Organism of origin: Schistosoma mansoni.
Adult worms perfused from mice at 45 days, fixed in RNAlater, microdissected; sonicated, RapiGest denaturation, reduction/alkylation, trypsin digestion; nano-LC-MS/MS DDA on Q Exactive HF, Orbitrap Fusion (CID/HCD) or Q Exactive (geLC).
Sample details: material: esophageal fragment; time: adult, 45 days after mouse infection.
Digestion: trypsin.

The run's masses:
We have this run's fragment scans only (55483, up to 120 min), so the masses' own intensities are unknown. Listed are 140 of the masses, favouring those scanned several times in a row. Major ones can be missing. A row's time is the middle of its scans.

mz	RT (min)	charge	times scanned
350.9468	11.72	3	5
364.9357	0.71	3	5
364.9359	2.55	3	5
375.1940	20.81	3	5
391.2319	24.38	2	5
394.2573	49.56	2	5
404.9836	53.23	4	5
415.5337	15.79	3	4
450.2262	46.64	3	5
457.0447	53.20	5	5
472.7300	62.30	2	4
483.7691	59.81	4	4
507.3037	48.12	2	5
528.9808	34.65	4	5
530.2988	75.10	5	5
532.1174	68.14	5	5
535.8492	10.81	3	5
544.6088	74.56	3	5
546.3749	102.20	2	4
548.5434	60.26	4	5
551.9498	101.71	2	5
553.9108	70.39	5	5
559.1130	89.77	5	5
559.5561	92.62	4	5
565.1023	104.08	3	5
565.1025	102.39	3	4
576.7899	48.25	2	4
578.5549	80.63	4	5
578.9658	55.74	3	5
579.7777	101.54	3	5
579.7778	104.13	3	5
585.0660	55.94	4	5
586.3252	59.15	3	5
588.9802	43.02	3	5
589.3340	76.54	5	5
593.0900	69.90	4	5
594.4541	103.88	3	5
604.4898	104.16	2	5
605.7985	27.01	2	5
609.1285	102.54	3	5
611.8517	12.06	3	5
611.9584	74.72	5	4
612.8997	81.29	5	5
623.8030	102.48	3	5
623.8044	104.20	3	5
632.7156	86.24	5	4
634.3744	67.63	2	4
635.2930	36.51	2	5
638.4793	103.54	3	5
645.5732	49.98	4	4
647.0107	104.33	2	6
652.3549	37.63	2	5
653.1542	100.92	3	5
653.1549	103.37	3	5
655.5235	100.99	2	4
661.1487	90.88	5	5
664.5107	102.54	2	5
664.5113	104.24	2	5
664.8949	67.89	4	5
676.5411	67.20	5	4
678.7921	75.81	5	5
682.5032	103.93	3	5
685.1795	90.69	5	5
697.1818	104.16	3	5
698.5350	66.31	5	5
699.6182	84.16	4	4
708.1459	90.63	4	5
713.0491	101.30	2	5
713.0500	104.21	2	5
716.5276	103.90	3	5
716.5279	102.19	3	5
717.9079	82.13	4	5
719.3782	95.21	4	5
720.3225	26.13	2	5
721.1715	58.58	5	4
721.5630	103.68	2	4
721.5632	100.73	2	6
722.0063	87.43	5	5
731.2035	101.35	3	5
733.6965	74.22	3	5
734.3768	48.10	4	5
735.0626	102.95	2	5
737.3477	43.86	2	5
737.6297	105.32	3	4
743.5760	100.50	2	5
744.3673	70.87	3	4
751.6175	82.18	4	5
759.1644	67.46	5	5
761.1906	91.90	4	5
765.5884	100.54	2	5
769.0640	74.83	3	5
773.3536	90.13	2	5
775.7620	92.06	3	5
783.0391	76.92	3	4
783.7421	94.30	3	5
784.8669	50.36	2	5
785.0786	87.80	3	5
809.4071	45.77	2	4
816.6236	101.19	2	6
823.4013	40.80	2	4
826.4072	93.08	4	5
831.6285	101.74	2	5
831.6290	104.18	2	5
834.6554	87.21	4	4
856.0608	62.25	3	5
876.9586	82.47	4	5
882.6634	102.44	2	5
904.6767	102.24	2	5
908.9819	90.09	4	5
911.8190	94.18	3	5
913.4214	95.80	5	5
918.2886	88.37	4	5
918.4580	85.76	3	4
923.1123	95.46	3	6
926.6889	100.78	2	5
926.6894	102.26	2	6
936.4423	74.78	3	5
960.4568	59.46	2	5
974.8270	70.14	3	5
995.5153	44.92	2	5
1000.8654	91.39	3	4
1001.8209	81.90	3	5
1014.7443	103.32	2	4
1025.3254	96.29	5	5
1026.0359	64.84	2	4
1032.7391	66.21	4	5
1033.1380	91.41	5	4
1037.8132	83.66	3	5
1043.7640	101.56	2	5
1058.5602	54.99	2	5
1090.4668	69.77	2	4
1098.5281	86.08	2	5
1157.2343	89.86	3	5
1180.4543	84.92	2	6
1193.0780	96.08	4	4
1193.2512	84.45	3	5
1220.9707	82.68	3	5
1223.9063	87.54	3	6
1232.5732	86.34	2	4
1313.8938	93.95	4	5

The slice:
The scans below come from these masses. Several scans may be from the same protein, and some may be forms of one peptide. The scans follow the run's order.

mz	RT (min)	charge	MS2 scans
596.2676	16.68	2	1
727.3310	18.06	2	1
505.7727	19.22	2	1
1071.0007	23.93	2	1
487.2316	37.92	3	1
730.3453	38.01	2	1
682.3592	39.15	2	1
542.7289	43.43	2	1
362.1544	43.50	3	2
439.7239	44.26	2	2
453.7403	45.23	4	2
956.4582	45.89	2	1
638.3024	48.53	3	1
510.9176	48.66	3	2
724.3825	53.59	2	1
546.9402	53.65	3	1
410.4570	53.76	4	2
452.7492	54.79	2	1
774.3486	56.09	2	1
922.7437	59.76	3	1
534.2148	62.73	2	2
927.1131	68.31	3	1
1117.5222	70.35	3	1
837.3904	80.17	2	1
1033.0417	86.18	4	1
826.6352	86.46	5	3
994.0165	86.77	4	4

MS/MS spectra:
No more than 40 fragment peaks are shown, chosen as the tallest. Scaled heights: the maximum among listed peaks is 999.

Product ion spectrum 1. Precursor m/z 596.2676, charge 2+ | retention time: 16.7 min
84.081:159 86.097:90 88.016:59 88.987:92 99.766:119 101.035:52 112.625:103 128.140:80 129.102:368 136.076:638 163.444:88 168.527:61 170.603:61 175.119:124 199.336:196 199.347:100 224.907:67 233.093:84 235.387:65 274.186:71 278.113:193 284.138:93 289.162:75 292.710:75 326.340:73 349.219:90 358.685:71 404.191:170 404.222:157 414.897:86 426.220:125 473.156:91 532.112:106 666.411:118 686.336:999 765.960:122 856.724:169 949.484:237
Assignment: YNNNPYHNR [confident]
From: Phosphodiesterase (A0AA82MPR5)
Labelled peaks:
m/z 136.076: imm. Y
m/z 175.119: y_1
m/z 278.113: b_2
m/z 289.162: y_2
m/z 426.220: y_3
m/z 686.336: y_5

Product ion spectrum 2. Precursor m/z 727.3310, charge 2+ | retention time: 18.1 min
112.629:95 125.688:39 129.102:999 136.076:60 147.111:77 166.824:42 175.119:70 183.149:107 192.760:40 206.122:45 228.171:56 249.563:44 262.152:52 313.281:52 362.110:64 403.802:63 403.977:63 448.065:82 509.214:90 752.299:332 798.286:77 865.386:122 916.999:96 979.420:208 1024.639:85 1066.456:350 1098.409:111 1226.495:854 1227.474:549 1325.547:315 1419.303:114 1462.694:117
Assignment: KVC[Carbamidomethyl]SNLNESC[Carbamidomethyl]SR [confident]
From: Hypothetical Schistosoma spp. protein UPF0506 (A0A3Q0KNE4)
Labelled peaks:
m/z 175.119: y_1
m/z 228.171: b_2
m/z 262.152: y_2
m/z 509.214: y_4
m/z 752.299: y_6
m/z 865.386: y_7
m/z 979.420: y_8
m/z 1066.456: y_9
m/z 1226.495: y_10
m/z 1325.547: y_11

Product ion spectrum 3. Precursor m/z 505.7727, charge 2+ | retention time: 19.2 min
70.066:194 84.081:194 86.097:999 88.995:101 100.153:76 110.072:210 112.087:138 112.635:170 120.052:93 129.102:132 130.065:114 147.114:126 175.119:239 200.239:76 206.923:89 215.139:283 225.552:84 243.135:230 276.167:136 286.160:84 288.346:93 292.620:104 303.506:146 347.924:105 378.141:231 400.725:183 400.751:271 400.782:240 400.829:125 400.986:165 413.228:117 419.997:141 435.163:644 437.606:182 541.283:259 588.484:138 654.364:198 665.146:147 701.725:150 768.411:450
Assignment: LENIQTHR [confident]
From: Phosphodiesterase (A0AA82MPR5)
Labelled peaks:
m/z 86.097: imm. L/I
m/z 110.072: imm. H
m/z 112.087: imm. R-NH3
m/z 175.119: y_1
m/z 215.139: a_2
m/z 243.135: b_2
m/z 413.228: y_3
m/z 541.283: y_4
m/z 654.364: y_5
m/z 768.411: y_6

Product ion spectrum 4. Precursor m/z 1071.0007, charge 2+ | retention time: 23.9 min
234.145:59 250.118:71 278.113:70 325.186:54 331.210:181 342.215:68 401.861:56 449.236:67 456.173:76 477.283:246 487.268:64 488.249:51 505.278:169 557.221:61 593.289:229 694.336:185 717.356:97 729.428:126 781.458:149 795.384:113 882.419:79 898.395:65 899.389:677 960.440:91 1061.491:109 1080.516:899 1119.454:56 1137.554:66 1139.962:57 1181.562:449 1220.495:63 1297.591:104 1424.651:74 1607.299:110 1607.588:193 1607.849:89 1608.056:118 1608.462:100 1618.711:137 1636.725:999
Assignment: KVNYPDQDTPTSTTSGSQSK [confident]
From: dolichyl-diphosphooligosaccharide--protein glycotransferase (G4LZ93)
Labelled peaks:
m/z 234.145: y_2
m/z 250.118: int(NY-CO)
m/z 278.113: int(NY)
m/z 325.186: b_3-NH3
m/z 342.215: b_3
m/z 449.236: y_4
m/z 456.173: int(PDQD)
m/z 477.283: a_4
m/z 487.268: b_4-H2O
m/z 488.249: b_4-NH3
m/z 505.278: b_4
m/z 557.221: int(PDQDT)
m/z 593.289: y_6
m/z 694.336: y_7
m/z 717.356: b_6
m/z 795.384: y_8
m/z 882.419: y_9
m/z 960.440: b_8
m/z 1061.491: b_9
m/z 1080.516: y_11
m/z 1181.562: y_12
m/z 1424.651: y_14
m/z 1618.711: b_15-NH3
m/z 1636.725: y_16

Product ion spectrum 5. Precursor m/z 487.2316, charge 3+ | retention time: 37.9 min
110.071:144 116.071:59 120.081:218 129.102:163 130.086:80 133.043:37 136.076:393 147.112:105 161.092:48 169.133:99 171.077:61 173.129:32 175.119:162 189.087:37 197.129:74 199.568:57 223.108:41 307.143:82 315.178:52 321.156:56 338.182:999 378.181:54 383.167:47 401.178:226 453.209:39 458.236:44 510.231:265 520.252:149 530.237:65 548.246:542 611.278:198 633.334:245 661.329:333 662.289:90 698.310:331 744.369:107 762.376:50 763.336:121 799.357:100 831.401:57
Assignment: ERDFLTSTGDYR [confident]
From: dolichyl-diphosphooligosaccharide--protein glycotransferase (G4LZ93)
Labelled peaks:
m/z 120.081: imm. F
m/z 136.076: imm. Y
m/z 161.092: int(TS-CO)
m/z 171.077: int(TS-H2O)
m/z 175.119: y_1
m/z 189.087: int(TS)
m/z 321.156: y_2-NH3
m/z 338.182: y_2
m/z 383.167: b_3-H2O
m/z 401.178: b_3
m/z 453.209: y_3
m/z 510.231: y_4
m/z 520.252: a_4
m/z 530.237: b_4-H2O
m/z 548.246: b_4
m/z 611.278: y_5
m/z 633.334: a_5
m/z 661.329: b_5
m/z 698.310: y_6
m/z 744.369: b_6-H2O
m/z 762.376: b_6
m/z 799.357: y_7
m/z 831.401: b_7-H2O

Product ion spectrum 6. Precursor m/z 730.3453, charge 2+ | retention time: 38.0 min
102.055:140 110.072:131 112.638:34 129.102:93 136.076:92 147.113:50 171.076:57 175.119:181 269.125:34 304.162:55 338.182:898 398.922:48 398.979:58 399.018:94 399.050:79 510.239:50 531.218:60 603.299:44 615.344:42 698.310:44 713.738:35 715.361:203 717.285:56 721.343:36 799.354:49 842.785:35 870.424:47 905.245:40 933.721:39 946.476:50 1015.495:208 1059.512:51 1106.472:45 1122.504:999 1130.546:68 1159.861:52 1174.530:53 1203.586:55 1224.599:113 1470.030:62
The same neutral mass as scan 5, in a different charge state and at about the same time. Recurring here: that scan's y_1, y_2, y_6 and y_7.
Assignment: ERDFLTSTGDYR [confident]
From: dolichyl-diphosphooligosaccharide--protein glycotransferase (G4LZ93)
Labelled peaks:
m/z 102.055: a_1
m/z 136.076: imm. Y
m/z 175.119: y_1
m/z 269.125: b_2-NH3
m/z 338.182: y_2
m/z 531.218: b_4-NH3
m/z 698.310: y_6
m/z 721.343: p-H2O^2
m/z 799.354: y_7
m/z 1059.512: y_9
m/z 1122.504: b_10
m/z 1174.530: y_10

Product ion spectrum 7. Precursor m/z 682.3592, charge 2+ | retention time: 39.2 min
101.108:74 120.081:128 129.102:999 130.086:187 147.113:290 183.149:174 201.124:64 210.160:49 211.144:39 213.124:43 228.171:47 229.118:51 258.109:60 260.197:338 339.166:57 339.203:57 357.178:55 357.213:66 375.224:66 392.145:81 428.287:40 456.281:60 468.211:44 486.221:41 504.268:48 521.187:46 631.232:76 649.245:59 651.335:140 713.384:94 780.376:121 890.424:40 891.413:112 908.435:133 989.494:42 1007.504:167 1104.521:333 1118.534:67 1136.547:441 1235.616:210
Assignment: KVEVQEFEDIK [confident]
From: Set, putative (G4LY72)
Labelled peaks:
m/z 101.108: a_1
m/z 120.081: imm. F
m/z 129.102: y_1-H2O
m/z 130.086: y_1-NH3
m/z 147.113: y_1
m/z 201.124: int(VE-CO)
m/z 210.160: b_2-H2O
m/z 211.144: b_2-NH3
m/z 228.171: b_2
m/z 229.118: int(VE)
m/z 258.109: int(QE)
m/z 260.197: y_2
m/z 339.166: int(EVQ-H2O)
m/z 339.203: b_3-H2O
m/z 357.178: int(EVQ)
m/z 357.213: b_3
m/z 375.224: y_3
m/z 392.145: int(FED)
m/z 428.287: a_4
m/z 456.281: b_4
m/z 486.221: int(EVQE)
m/z 504.268: y_4
m/z 521.187: int(EFED)
m/z 651.335: y_5
m/z 713.384: b_6
m/z 780.376: y_6
m/z 890.424: y_7-H2O
m/z 891.413: y_7-NH3
m/z 908.435: y_7
m/z 989.494: b_8
m/z 1007.504: y_8
m/z 1104.521: b_9
m/z 1118.534: y_9-H2O
m/z 1136.547: y_9
m/z 1235.616: y_10

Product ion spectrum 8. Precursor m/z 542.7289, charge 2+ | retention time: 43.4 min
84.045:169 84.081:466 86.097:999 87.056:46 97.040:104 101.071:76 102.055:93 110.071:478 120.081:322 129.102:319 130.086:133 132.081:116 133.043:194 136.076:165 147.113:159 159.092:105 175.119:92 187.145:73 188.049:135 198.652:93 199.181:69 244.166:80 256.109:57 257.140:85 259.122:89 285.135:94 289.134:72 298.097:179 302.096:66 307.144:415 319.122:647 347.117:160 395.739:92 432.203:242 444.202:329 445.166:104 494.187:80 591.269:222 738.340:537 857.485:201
Assignment: C[Carbamidomethyl]WFFHC[Carbamidomethyl]K [confident]
From: Hypothetical Schistosoma spp. protein UPF0506 (A0A3Q0KNE4)
Labelled peaks:
m/z 84.081: imm. K-NH3
m/z 110.071: imm. H
m/z 120.081: imm. F
m/z 129.102: y_1-H2O
m/z 130.086: y_1-NH3
m/z 133.043: a_1
m/z 147.113: y_1
m/z 159.092: imm. W
m/z 257.140: int(FH-CO)
m/z 285.135: int(FH)
m/z 289.134: y_2-H2O
m/z 298.097: int(HC[Carbamidomethyl])
m/z 307.144: y_2
m/z 319.122: a_2
m/z 347.117: b_2
m/z 432.203: int(FFH)
m/z 444.202: y_3
m/z 445.166: int(FHC[Carbamidomethyl])
m/z 494.187: b_3
m/z 591.269: y_4
m/z 738.340: y_5

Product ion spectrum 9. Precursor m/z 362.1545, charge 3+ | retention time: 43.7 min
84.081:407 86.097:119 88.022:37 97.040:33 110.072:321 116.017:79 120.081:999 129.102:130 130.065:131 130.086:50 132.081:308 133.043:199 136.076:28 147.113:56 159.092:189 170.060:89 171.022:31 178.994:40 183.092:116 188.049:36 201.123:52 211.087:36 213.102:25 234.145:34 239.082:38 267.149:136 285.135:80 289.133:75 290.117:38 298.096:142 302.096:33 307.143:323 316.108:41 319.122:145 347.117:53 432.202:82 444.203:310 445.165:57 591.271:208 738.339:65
The same neutral mass as scan 8, at another charge and at about the same time. Shared peaks include that scan's b_2, y_1, y_2, y_3, y_4 and y_5.
Assignment: C[Carbamidomethyl]WFFHC[Carbamidomethyl]K [confident]
From: Hypothetical Schistosoma spp. protein UPF0506 (A0A3Q0KNE4)
Labelled peaks:
m/z 84.081: imm. K-NH3
m/z 110.072: imm. H
m/z 120.081: imm. F
m/z 129.102: y_1-H2O
m/z 130.086: y_1-NH3
m/z 133.043: a_1
m/z 147.113: y_1
m/z 159.092: imm. W
m/z 285.135: int(FH)
m/z 289.133: y_2-H2O
m/z 290.117: y_2-NH3
m/z 298.096: int(HC[Carbamidomethyl])
m/z 307.143: y_2
m/z 319.122: a_2
m/z 347.117: b_2
m/z 432.202: int(FFH)
m/z 444.203: y_3
m/z 445.165: int(FHC[Carbamidomethyl])
m/z 591.271: y_4
m/z 738.339: y_5

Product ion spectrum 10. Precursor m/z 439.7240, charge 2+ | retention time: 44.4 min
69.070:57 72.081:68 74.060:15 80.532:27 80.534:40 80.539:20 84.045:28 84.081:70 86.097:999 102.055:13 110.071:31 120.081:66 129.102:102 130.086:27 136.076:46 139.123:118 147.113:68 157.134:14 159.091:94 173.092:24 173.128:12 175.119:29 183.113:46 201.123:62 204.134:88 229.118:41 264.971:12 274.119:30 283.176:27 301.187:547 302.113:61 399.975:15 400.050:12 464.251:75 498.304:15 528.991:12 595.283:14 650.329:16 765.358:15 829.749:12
Assignment: IDWYPGK [confident]
From: Set, putative (G4LY72)
Labelled peaks:
m/z 84.081: imm. K-NH3
m/z 86.097: imm. L/I
m/z 129.102: y_1-H2O
m/z 130.086: y_1-NH3
m/z 136.076: imm. Y
m/z 147.113: y_1
m/z 159.091: imm. W
m/z 201.123: a_2
m/z 204.134: y_2
m/z 229.118: b_2
m/z 274.119: int(DW-CO)
m/z 283.176: y_3-H2O
m/z 301.187: y_3
m/z 302.113: int(DW)
m/z 464.251: y_4
m/z 650.329: y_5
m/z 765.358: y_6

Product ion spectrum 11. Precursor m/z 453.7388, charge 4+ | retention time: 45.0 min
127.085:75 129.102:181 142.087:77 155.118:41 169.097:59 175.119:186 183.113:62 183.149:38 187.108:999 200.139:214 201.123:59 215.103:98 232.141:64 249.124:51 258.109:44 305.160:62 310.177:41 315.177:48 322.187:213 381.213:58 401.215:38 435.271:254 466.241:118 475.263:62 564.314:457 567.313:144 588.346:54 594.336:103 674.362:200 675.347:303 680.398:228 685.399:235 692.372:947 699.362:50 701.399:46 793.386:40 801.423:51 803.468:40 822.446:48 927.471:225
Assignment: KVEVQEFEDIKSGFR selected as M+1 [fairly confident]
From: Set, putative (G4LY72)
Labelled peaks:
m/z 175.119: y_1
m/z 305.160: y_2-NH3
m/z 322.187: y_2
m/z 466.241: y_4
m/z 567.313: b_5-NH3
m/z 594.336: y_5
m/z 822.446: y_7

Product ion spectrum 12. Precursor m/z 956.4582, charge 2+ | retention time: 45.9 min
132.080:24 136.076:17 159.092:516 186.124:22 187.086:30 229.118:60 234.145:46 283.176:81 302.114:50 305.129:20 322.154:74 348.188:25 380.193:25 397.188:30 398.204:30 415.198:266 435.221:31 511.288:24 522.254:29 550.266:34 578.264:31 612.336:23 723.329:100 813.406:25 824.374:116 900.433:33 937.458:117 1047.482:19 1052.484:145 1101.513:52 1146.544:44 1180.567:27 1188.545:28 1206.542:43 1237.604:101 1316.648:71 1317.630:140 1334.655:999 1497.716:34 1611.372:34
Relative to scan 10, this peptide measures about 1033.47 Da heavier. Recurring here: scan 10's b_2. Moved by the same mass: scan 10's y_2 to 1237.604 (y_12 here), y_3 to 1334.655 (y_13 here), y_4 to 1497.716 (y_14 here).
Assignment: IDWYPGKDLTSNSSNSK [confident]
From: Set, putative (G4LY72)
Labelled peaks:
m/z 136.076: imm. Y
m/z 159.092: imm. W
m/z 186.124: int(GK)
m/z 229.118: b_2
m/z 234.145: y_2
m/z 283.176: int(PGK)
m/z 302.114: int(DW)
m/z 348.188: y_3
m/z 397.188: b_3-H2O
m/z 398.204: int(PGKD)
m/z 415.198: b_3
m/z 435.221: y_4
m/z 511.288: int(PGKDL)
m/z 522.254: y_5
m/z 550.266: a_4
m/z 578.264: b_4
m/z 612.336: int(PGKDLT)
m/z 723.329: y_7
m/z 824.374: y_8
m/z 937.458: y_9
m/z 1052.484: y_10
m/z 1237.604: y_12
m/z 1316.648: y_13-H2O
m/z 1317.630: y_13-NH3
m/z 1334.655: y_13
m/z 1497.716: y_14

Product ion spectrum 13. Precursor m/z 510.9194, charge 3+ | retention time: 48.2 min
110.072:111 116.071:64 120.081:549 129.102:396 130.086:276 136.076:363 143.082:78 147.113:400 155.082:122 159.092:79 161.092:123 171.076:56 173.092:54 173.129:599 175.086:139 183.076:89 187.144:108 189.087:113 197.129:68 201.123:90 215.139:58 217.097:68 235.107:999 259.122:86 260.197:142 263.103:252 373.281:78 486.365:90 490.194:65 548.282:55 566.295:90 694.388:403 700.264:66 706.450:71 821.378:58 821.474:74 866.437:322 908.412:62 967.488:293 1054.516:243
Assignment: DFLTSTGDYRIDK [confident]
From: dolichyl-diphosphooligosaccharide--protein glycotransferase (G4LZ93)
Labelled peaks:
m/z 120.081: imm. F
m/z 129.102: y_1-H2O
m/z 130.086: y_1-NH3
m/z 136.076: imm. Y
m/z 147.113: y_1
m/z 161.092: int(TS-CO)
m/z 171.076: int(TS-H2O)
m/z 187.144: int(LT-CO)
m/z 189.087: int(TS)
m/z 197.129: int(LT-H2O)
m/z 215.139: int(LT)
m/z 235.107: a_2
m/z 263.103: b_2
m/z 548.282: int(DYRI)
m/z 694.388: y_5
m/z 866.437: y_7
m/z 967.488: y_8
m/z 1054.516: y_9

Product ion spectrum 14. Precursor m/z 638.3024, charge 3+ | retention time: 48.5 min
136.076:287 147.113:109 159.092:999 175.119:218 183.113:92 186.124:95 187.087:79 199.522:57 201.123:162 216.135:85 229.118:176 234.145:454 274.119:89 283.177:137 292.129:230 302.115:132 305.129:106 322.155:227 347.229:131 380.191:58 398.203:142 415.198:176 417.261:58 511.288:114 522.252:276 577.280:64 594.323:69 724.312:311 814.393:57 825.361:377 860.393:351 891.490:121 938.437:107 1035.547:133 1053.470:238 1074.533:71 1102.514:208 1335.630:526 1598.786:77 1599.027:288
Compared with scan 12, this peptide measures about 0.98 Da heavier. Recurring here: scan 12's b_2, b_3, y_2 and y_5. Shifted by that mass: scan 12's y_7 to 724.312, y_8 to 825.361, y_9 to 938.437, y_10 to 1053.470, y_13 to 1335.630.
Assignment: IDWYPGKDLTSN[Deamidated]SSNSK [fairly confident]; else IDWYPGKDLTSNSSN[Deamidated]SK [doubtful]
From: Set, putative (G4LY72)
Labelled peaks, assuming the first:
m/z 136.076: imm. Y
m/z 147.113: y_1
m/z 159.092: imm. W
m/z 186.124: int(GK)
m/z 201.123: a_2
m/z 216.135: y_2-H2O
m/z 229.118: b_2
m/z 234.145: y_2
m/z 274.119: int(DW-CO)
m/z 283.177: int(PGK)
m/z 302.115: int(DW)
m/z 398.203: int(PGKD)
m/z 415.198: b_3
m/z 511.288: int(PGKDL)
m/z 522.252: y_5
m/z 724.312: y_7
m/z 825.361: y_8
m/z 938.437: y_9
m/z 1053.470: y_10
m/z 1335.630: y_13

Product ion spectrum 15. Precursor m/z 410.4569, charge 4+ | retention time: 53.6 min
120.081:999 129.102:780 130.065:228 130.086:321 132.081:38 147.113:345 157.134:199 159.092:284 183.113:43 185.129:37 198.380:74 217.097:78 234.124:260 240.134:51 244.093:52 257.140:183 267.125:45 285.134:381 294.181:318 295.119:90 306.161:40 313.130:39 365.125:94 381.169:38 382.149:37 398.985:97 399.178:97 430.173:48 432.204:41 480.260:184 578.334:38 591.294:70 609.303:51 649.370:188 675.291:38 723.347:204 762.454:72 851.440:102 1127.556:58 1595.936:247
Assignment: INFHFEKNEWFK [confident]
From: Set, putative (G4LY72)
Labelled peaks:
m/z 120.081: imm. F
m/z 129.102: y_1-H2O
m/z 130.086: y_1-NH3
m/z 147.113: y_1
m/z 159.092: imm. W
m/z 244.093: int(NE)
m/z 257.140: int(FH-CO)
m/z 285.134: int(FH)
m/z 294.181: y_2
m/z 306.161: b_7^3
m/z 399.178: int(NFH)
m/z 430.173: int(NEW)
m/z 432.204: int(FHF)
m/z 480.260: y_3
m/z 591.294: y_4-H2O
m/z 609.303: y_4
m/z 723.347: y_5
m/z 851.440: y_6
m/z 1127.556: y_8

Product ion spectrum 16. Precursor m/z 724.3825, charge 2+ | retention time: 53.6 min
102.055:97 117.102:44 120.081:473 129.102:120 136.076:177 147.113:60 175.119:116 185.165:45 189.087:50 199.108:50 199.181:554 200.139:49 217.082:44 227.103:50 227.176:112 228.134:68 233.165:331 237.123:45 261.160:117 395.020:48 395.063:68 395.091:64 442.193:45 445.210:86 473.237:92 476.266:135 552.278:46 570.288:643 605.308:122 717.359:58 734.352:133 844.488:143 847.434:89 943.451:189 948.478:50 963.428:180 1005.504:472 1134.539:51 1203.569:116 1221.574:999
Assignment: LISEGTLEEGMLR [fairly confident]
From: DNA helicase (A0A5K4F8G4)
Labelled peaks:
m/z 102.055: imm. E
m/z 175.119: y_1
m/z 189.087: int(SE-CO)
m/z 199.181: a_2
m/z 217.082: int(SE)
m/z 227.176: b_2
m/z 476.266: y_4
m/z 605.308: y_5
m/z 734.352: y_6
m/z 847.434: y_7
m/z 948.478: y_8
m/z 1005.504: y_9
m/z 1134.539: y_10
m/z 1203.569: y_11-H2O
m/z 1221.574: y_11
Probably co-isolated: LFEDPEFPPNDK (2+, m/z 724.34): y_1 147.113, b_2 261.160, y_4 473.237, y_5 570.288, y_6 717.359, y_8 943.451

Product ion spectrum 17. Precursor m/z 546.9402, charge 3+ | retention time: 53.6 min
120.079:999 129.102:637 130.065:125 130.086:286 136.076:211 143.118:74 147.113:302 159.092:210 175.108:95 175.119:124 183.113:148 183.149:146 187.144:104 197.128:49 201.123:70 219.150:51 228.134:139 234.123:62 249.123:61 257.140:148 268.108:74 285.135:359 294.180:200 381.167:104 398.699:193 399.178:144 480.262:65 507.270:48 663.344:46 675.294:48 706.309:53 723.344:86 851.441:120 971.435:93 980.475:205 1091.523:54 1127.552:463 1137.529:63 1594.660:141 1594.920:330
The same neutral mass as scan 15, at another charge and at about the same time. Recurring here: scan 15's y_1, y_2, y_3, y_5, y_6 and y_8.
Assignment: INFHFEKNEWFK [confident]
From: Set, putative (G4LY72)
Labelled peaks:
m/z 120.079: imm. F
m/z 129.102: y_1-H2O
m/z 130.086: y_1-NH3
m/z 147.113: y_1
m/z 159.092: imm. W
m/z 228.134: b_2
m/z 257.140: int(FH-CO)
m/z 285.135: int(FH)
m/z 294.180: y_2
m/z 399.178: int(NFH)
m/z 480.262: y_3
m/z 723.344: y_5
m/z 851.441: y_6
m/z 980.475: y_7
m/z 1127.552: y_8

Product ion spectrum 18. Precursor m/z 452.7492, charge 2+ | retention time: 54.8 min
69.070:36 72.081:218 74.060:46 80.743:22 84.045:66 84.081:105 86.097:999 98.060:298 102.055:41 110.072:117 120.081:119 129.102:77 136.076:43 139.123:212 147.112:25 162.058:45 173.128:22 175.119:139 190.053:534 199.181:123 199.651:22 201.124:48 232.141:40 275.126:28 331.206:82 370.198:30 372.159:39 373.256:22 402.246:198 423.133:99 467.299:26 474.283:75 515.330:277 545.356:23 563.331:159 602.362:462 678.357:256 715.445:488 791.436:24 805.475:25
Assignment: [Acetyl]-M[Oxidation]LSLAVGR [confident]
From: dolichyl-diphosphooligosaccharide--protein glycotransferase (G4LZ93)
Labelled peaks:
m/z 72.081: imm. V
m/z 86.097: imm. L/I
m/z 162.058: a_1
m/z 173.128: int(LS-CO)
m/z 175.119: y_1
m/z 190.053: b_1
m/z 201.124: int(LS)
m/z 232.141: y_2
m/z 331.206: y_3
m/z 372.159: b_3-H2O
m/z 402.246: y_4
m/z 515.330: y_5
m/z 602.362: y_6
m/z 715.445: y_7

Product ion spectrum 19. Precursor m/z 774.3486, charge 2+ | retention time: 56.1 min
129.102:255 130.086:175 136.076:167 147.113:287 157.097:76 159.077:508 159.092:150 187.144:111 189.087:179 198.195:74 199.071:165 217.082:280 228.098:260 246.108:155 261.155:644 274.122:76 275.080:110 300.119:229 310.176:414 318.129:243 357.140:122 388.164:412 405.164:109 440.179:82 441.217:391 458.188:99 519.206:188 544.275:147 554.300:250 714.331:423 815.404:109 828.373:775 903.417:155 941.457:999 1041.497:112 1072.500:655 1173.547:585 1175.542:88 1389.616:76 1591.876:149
Assignment: SASETMLNC[Carbamidomethyl]LMYK [confident]
From: dolichyl-diphosphooligosaccharide--protein glycotransferase (G4LZ93)
Labelled peaks:
m/z 129.102: y_1-H2O
m/z 130.086: y_1-NH3
m/z 136.076: imm. Y
m/z 147.113: y_1
m/z 159.077: b_2
m/z 189.087: int(SE-CO)
m/z 199.071: int(SE-H2O)
m/z 217.082: int(SE)
m/z 228.098: b_3-H2O
m/z 246.108: b_3
m/z 274.122: int(C[Carbamidomethyl]L)
m/z 275.080: int(NC[Carbamidomethyl])
m/z 300.119: int(SET-H2O)
m/z 310.176: y_2
m/z 318.129: int(SET)
m/z 357.140: b_4-H2O
m/z 388.164: int(LNC[Carbamidomethyl])
m/z 405.164: int(C[Carbamidomethyl]LM)
m/z 441.217: y_3
m/z 458.188: b_5-H2O
m/z 519.206: int(MLNC[Carbamidomethyl])
m/z 554.300: y_4
m/z 714.331: y_5
m/z 828.373: y_6
m/z 941.457: y_7
m/z 1072.500: y_8
m/z 1173.547: y_9
m/z 1389.616: y_11

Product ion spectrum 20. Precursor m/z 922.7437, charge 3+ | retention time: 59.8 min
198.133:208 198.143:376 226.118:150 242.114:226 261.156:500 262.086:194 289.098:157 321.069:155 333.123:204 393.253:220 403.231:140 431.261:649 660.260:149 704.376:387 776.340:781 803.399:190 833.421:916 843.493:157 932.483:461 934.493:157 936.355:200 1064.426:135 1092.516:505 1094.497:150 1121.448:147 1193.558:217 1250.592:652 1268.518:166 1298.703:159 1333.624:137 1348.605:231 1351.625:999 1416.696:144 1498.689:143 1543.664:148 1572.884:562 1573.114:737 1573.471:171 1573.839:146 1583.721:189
Assignment: C[Carbamidomethyl]C[Carbamidomethyl]DKLVC[Carbamidomethyl]QGFFTGTC[Carbamidomethyl]VEC[Carbamidomethyl]LGINK [confident]
From: Hypothetical Schistosoma spp. protein UPF0506 (A0A3Q0KNE4)
Labelled peaks:
m/z 261.156: y_2
m/z 262.086: int(TC[Carbamidomethyl])
m/z 321.069: b_2
m/z 431.261: y_4
m/z 704.376: y_6
m/z 776.340: b_6
m/z 833.421: y_7
m/z 932.483: y_8
m/z 936.355: b_7
m/z 1064.426: b_8
m/z 1092.516: y_9
m/z 1121.448: b_9
m/z 1193.558: y_10
m/z 1250.592: y_11
m/z 1268.518: b_10
m/z 1333.624: y_12-H2O
m/z 1351.625: y_12
m/z 1498.689: y_13

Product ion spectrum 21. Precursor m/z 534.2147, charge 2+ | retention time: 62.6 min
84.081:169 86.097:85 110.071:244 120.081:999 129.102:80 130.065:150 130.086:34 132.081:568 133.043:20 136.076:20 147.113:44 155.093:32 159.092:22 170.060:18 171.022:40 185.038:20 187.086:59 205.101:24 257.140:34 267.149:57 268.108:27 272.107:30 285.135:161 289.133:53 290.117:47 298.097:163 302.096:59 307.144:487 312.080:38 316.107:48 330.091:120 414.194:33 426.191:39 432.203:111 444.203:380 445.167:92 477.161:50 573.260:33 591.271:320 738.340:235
Relative to scan 9, this peptide measures about 17.03 Da lighter. Recurring here: scan 9's y_1, y_2, y_3, y_4 and y_5. Shifted by that mass: scan 9's b_2 to 330.091.
Assignment: C[Pyro-carbamidomethyl]WFFHC[Carbamidomethyl]K [leaning]
From: Hypothetical Schistosoma spp. protein UPF0506 (A0A3Q0KNE4), if the peptide is right
Labelled peaks:
m/z 84.081: imm. K-NH3
m/z 110.071: imm. H
m/z 120.081: imm. F
m/z 129.102: y_1-H2O
m/z 130.086: y_1-NH3
m/z 133.043: imm. C(cam)
m/z 147.113: y_1
m/z 159.092: imm. W
m/z 257.140: int(FH-CO)
m/z 285.135: int(FH)
m/z 289.133: y_2-H2O
m/z 290.117: y_2-NH3
m/z 298.097: int(HC[Carbamidomethyl])
m/z 302.096: a_2
m/z 307.144: y_2
m/z 312.080: b_2-H2O
m/z 330.091: b_2
m/z 426.191: y_3-H2O
m/z 432.203: int(FFH)
m/z 444.203: y_3
m/z 445.167: int(FHC[Carbamidomethyl])
m/z 477.161: b_3
m/z 573.260: y_4-H2O
m/z 591.271: y_4
m/z 738.340: y_5

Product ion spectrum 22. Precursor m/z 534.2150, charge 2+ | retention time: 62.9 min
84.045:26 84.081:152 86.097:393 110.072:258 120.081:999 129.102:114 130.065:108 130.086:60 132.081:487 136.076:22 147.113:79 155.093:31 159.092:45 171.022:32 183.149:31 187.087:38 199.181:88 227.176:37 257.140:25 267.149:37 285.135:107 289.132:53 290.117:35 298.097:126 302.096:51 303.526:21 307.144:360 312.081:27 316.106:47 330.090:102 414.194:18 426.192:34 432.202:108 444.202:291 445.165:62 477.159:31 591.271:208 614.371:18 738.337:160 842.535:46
Against scan 9, this peptide measures about 17.03 Da lighter. Recurring here: that scan's y_1, y_2, y_3, y_4 and y_5. Moved by the same mass: that scan's b_2 to 330.090.
Assignment: C[Pyro-carbamidomethyl]WFFHC[Carbamidomethyl]K [leaning]
From: Hypothetical Schistosoma spp. protein UPF0506 (A0A3Q0KNE4), if the peptide is right
Labelled peaks:
m/z 84.081: imm. K-NH3
m/z 110.072: imm. H
m/z 120.081: imm. F
m/z 129.102: y_1-H2O
m/z 130.086: y_1-NH3
m/z 147.113: y_1
m/z 159.092: imm. W
m/z 257.140: int(FH-CO)
m/z 285.135: int(FH)
m/z 289.132: y_2-H2O
m/z 290.117: y_2-NH3
m/z 298.097: int(HC[Carbamidomethyl])
m/z 302.096: a_2
m/z 307.144: y_2
m/z 312.081: b_2-H2O
m/z 330.090: b_2
m/z 426.192: y_3-H2O
m/z 432.202: int(FFH)
m/z 444.202: y_3
m/z 445.165: int(FHC[Carbamidomethyl])
m/z 477.159: b_3
m/z 591.271: y_4
m/z 738.337: y_5

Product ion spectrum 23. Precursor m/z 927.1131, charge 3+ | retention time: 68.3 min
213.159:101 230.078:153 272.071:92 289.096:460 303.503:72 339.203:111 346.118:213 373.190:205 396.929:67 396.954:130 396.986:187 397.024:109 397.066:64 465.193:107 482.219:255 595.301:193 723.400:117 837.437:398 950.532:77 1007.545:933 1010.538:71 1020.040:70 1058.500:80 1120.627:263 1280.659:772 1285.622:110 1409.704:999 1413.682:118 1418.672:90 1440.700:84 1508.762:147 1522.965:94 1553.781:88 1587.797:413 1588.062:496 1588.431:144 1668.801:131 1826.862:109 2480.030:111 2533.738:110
Assignment: LVC[Carbamidomethyl]QGFFTGTC[Carbamidomethyl]VEC[Carbamidomethyl]LGINKLC[Carbamidomethyl]FR [confident]
From: Hypothetical Schistosoma spp. protein UPF0506 (A0A3Q0KNE4)
Labelled peaks:
m/z 213.159: b_2
m/z 289.096: int(C[Carbamidomethyl]Q)
m/z 346.118: int(C[Carbamidomethyl]QG)
m/z 373.190: b_3
m/z 465.193: y_3-NH3
m/z 482.219: y_3
m/z 595.301: y_4
m/z 723.400: y_5
m/z 837.437: y_6
m/z 950.532: y_7
m/z 1007.545: y_8
m/z 1120.627: y_9
m/z 1280.659: y_10
m/z 1409.704: y_11
m/z 1508.762: y_12
m/z 1668.801: y_13
m/z 1826.862: y_15

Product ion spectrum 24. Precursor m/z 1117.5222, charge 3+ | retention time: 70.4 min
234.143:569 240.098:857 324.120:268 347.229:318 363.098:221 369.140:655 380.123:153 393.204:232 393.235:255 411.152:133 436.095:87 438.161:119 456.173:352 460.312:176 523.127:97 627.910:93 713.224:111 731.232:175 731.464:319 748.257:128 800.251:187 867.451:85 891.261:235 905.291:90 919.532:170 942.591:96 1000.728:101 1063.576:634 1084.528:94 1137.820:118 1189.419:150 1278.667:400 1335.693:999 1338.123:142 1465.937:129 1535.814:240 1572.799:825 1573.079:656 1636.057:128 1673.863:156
Assignment: no reliable match

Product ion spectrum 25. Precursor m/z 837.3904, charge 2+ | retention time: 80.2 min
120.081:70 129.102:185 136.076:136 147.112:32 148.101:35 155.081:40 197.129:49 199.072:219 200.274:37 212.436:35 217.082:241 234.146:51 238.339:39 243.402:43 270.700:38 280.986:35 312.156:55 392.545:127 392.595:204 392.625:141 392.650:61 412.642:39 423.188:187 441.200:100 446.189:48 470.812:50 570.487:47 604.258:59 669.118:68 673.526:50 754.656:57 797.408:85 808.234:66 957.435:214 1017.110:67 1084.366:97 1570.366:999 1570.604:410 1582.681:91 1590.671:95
Assignment: [Gln->pyro-Glu]-QISEYIC[Carbamidomethyl]STFLDSK [confident]
From: Phosphodiesterase (A0AA82MPR5)
Labelled peaks:
m/z 120.081: imm. F
m/z 129.102: y_1-H2O
m/z 136.076: imm. Y
m/z 147.112: y_1
m/z 197.129: a_2
m/z 234.146: y_2
m/z 312.156: b_3
m/z 423.188: b_4-H2O
m/z 441.200: b_4
m/z 604.258: b_5
m/z 797.408: y_7
m/z 957.435: y_8

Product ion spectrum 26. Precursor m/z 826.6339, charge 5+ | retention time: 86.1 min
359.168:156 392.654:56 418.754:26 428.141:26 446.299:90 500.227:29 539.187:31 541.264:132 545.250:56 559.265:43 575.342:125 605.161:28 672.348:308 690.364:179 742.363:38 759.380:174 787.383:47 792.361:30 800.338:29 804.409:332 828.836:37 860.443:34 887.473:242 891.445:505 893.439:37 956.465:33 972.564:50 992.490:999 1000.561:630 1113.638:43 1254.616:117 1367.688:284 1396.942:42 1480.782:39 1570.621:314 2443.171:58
Assignment: RC[Carbamidomethyl]ELISKIPNFWLTTFINHPQLSDLLTSNDESVLK [fairly confident]
From: Set, putative (G4LY72)
Labelled peaks:
m/z 446.299: y_4
m/z 541.264: int(PQLSD)
m/z 545.250: int(PNFW)
m/z 559.265: b_4
m/z 575.342: y_5
m/z 672.348: b_5
m/z 690.364: y_6
m/z 742.363: b_6-NH3
m/z 759.380: b_6
m/z 787.383: y_7-NH3
m/z 804.409: y_7
m/z 887.473: b_7
m/z 891.445: y_8
m/z 972.564: a_8
m/z 992.490: y_9
m/z 1000.561: b_8

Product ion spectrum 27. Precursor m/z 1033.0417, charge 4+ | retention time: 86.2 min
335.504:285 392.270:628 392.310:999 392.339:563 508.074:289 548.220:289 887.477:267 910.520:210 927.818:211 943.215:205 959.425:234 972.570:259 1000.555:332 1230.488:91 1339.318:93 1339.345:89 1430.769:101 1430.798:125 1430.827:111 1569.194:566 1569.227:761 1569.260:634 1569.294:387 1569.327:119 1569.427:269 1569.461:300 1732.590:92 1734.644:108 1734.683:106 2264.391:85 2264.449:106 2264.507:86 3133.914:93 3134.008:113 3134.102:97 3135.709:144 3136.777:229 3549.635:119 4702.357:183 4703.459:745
Assignment: RC[Carbamidomethyl]ELISKIPNFWLTTFINHPQLSDLLTSNDESVLK [tentative]
From: Set, putative (G4LY72), if the peptide is right
Labelled peaks:
m/z 887.477: b_7
m/z 972.570: a_8
m/z 1000.555: b_8
m/z 1569.327: b_26^2

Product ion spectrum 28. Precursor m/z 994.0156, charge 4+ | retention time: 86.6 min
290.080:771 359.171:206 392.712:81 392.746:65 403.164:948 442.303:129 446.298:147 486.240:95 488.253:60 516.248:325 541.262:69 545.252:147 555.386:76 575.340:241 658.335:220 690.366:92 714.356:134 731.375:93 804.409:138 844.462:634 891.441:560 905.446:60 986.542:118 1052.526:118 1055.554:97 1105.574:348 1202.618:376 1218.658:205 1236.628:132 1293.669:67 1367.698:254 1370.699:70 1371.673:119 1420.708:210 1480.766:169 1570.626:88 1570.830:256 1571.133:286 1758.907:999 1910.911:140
Compared with scan 26, the neutral mass is about 156.10 Da lighter. Recurring here: scan 26's y_4, y_5, y_6, y_7 and y_8. Moved by the same mass: that scan's b_4 to 403.164 (b_3 here), b_5 to 516.248 (b_4 here), b_7 to 731.375 (b_6 here), b_8 to 844.462 (b_7 here).
Assignment: C[Carbamidomethyl]ELISKIPNFWLTTFINHPQLSDLLTSNDESVLK [confident]
From: Set, putative (G4LY72)
Labelled peaks:
m/z 290.080: b_2
m/z 359.171: int(PNF)
m/z 403.164: b_3
m/z 442.303: int(LISK)
m/z 446.298: y_4
m/z 488.253: a_4
m/z 516.248: b_4
m/z 541.262: int(PQLSD)
m/z 545.252: int(PNFW)
m/z 575.340: y_5
m/z 658.335: y_12-H2O^2
m/z 690.366: y_6
m/z 731.375: b_6
m/z 804.409: y_7
m/z 844.462: b_7
m/z 891.441: y_8
m/z 1055.554: b_9
m/z 1105.574: y_10
m/z 1202.618: b_10
m/z 1218.658: y_11
m/z 1236.628: y_22^2
m/z 1370.699: b_11-H2O
m/z 1371.673: b_11-NH3
m/z 1420.708: y_13
m/z 1758.907: y_16

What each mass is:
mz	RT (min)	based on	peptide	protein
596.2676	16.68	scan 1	YNNNPYHNR	Phosphodiesterase (A0AA82MPR5)
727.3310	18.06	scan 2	KVC[Carbamidomethyl]SNLNESC[Carbamidomethyl]SR	Hypothetical Schistosoma spp. protein UPF0506 (A0A3Q0KNE4)
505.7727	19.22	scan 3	LENIQTHR	Phosphodiesterase (A0AA82MPR5)
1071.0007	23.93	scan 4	KVNYPDQDTPTSTTSGSQSK	dolichyl-diphosphooligosaccharide--protein glycotransferase (G4LZ93)
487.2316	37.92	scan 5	ERDFLTSTGDYR	dolichyl-diphosphooligosaccharide--protein glycotransferase (G4LZ93)
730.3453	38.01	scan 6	ERDFLTSTGDYR	dolichyl-diphosphooligosaccharide--protein glycotransferase (G4LZ93)
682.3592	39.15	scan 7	KVEVQEFEDIK	Set, putative (G4LY72)
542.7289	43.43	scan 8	C[Carbamidomethyl]WFFHC[Carbamidomethyl]K	Hypothetical Schistosoma spp. protein UPF0506 (A0A3Q0KNE4)
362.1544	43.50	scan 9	C[Carbamidomethyl]WFFHC[Carbamidomethyl]K	Hypothetical Schistosoma spp. protein UPF0506 (A0A3Q0KNE4)
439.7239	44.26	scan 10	IDWYPGK	Set, putative (G4LY72)
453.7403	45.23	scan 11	KVEVQEFEDIKSGFR selected as M+1	Set, putative (G4LY72)
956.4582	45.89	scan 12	IDWYPGKDLTSNSSNSK	Set, putative (G4LY72)
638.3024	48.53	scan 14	IDWYPGKDLTSN[Deamidated]SSNSK (site uncertain)	Set, putative (G4LY72)
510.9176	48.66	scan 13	DFLTSTGDYRIDK	dolichyl-diphosphooligosaccharide--protein glycotransferase (G4LZ93)
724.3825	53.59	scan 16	LISEGTLEEGMLR	DNA helicase (A0A5K4F8G4)
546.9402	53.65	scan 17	INFHFEKNEWFK	Set, putative (G4LY72)
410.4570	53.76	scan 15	INFHFEKNEWFK	Set, putative (G4LY72)
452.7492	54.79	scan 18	[Acetyl]-M[Oxidation]LSLAVGR	dolichyl-diphosphooligosaccharide--protein glycotransferase (G4LZ93)
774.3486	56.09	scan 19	SASETMLNC[Carbamidomethyl]LMYK	dolichyl-diphosphooligosaccharide--protein glycotransferase (G4LZ93)
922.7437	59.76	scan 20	C[Carbamidomethyl]C[Carbamidomethyl]DKLVC[Carbamidomethyl]QGFFTGTC[Carbamidomethyl]VEC[Carbamidomethyl]LGINK	Hypothetical Schistosoma spp. protein UPF0506 (A0A3Q0KNE4)
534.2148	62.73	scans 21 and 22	C[Pyro-carbamidomethyl]WFFHC[Carbamidomethyl]K (uncertain)	Hypothetical Schistosoma spp. protein UPF0506 (A0A3Q0KNE4), if the peptide is right
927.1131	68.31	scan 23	LVC[Carbamidomethyl]QGFFTGTC[Carbamidomethyl]VEC[Carbamidomethyl]LGINKLC[Carbamidomethyl]FR	Hypothetical Schistosoma spp. protein UPF0506 (A0A3Q0KNE4)
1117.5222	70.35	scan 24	unassigned	-
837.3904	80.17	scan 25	[Gln->pyro-Glu]-QISEYIC[Carbamidomethyl]STFLDSK	Phosphodiesterase (A0AA82MPR5)
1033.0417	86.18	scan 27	RC[Carbamidomethyl]ELISKIPNFWLTTFINHPQLSDLLTSNDESVLK (uncertain)	Set, putative (G4LY72), if the peptide is right
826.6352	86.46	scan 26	RC[Carbamidomethyl]ELISKIPNFWLTTFINHPQLSDLLTSNDESVLK	Set, putative (G4LY72)
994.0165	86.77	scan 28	C[Carbamidomethyl]ELISKIPNFWLTTFINHPQLSDLLTSNDESVLK	Set, putative (G4LY72)

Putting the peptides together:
- Scans 1, 3 and 25: 3 peptides of Phosphodiesterase (A0AA82MPR5). These scans cover residues 180-187, 217-230 and 503-511 of its 772 residues.
- Scans 2, 8, 9, 20 and 23: 4 peptides of Hypothetical Schistosoma spp. protein UPF0506 (A0A3Q0KNE4). These scans cover residues 30-41, 47-73 and 82-88 of its 117 residues. Scans 21 and 22 may belong here too.
- Scans 4, 5, 6, 13, 18 and 19: 5 peptides of dolichyl-diphosphooligosaccharide--protein glycotransferase (G4LZ93). These scans cover residues 1-8, 469-488 and 656-683 of its 772 residues.
- Scans 7, 10, 11, 12, 14, 15, 17, 26 and 28: 7 peptides of Set, putative (G4LY72). These scans cover residues 66-100, 104-130 and 153-169 of its 254 residues. Scan 27 may belong here too.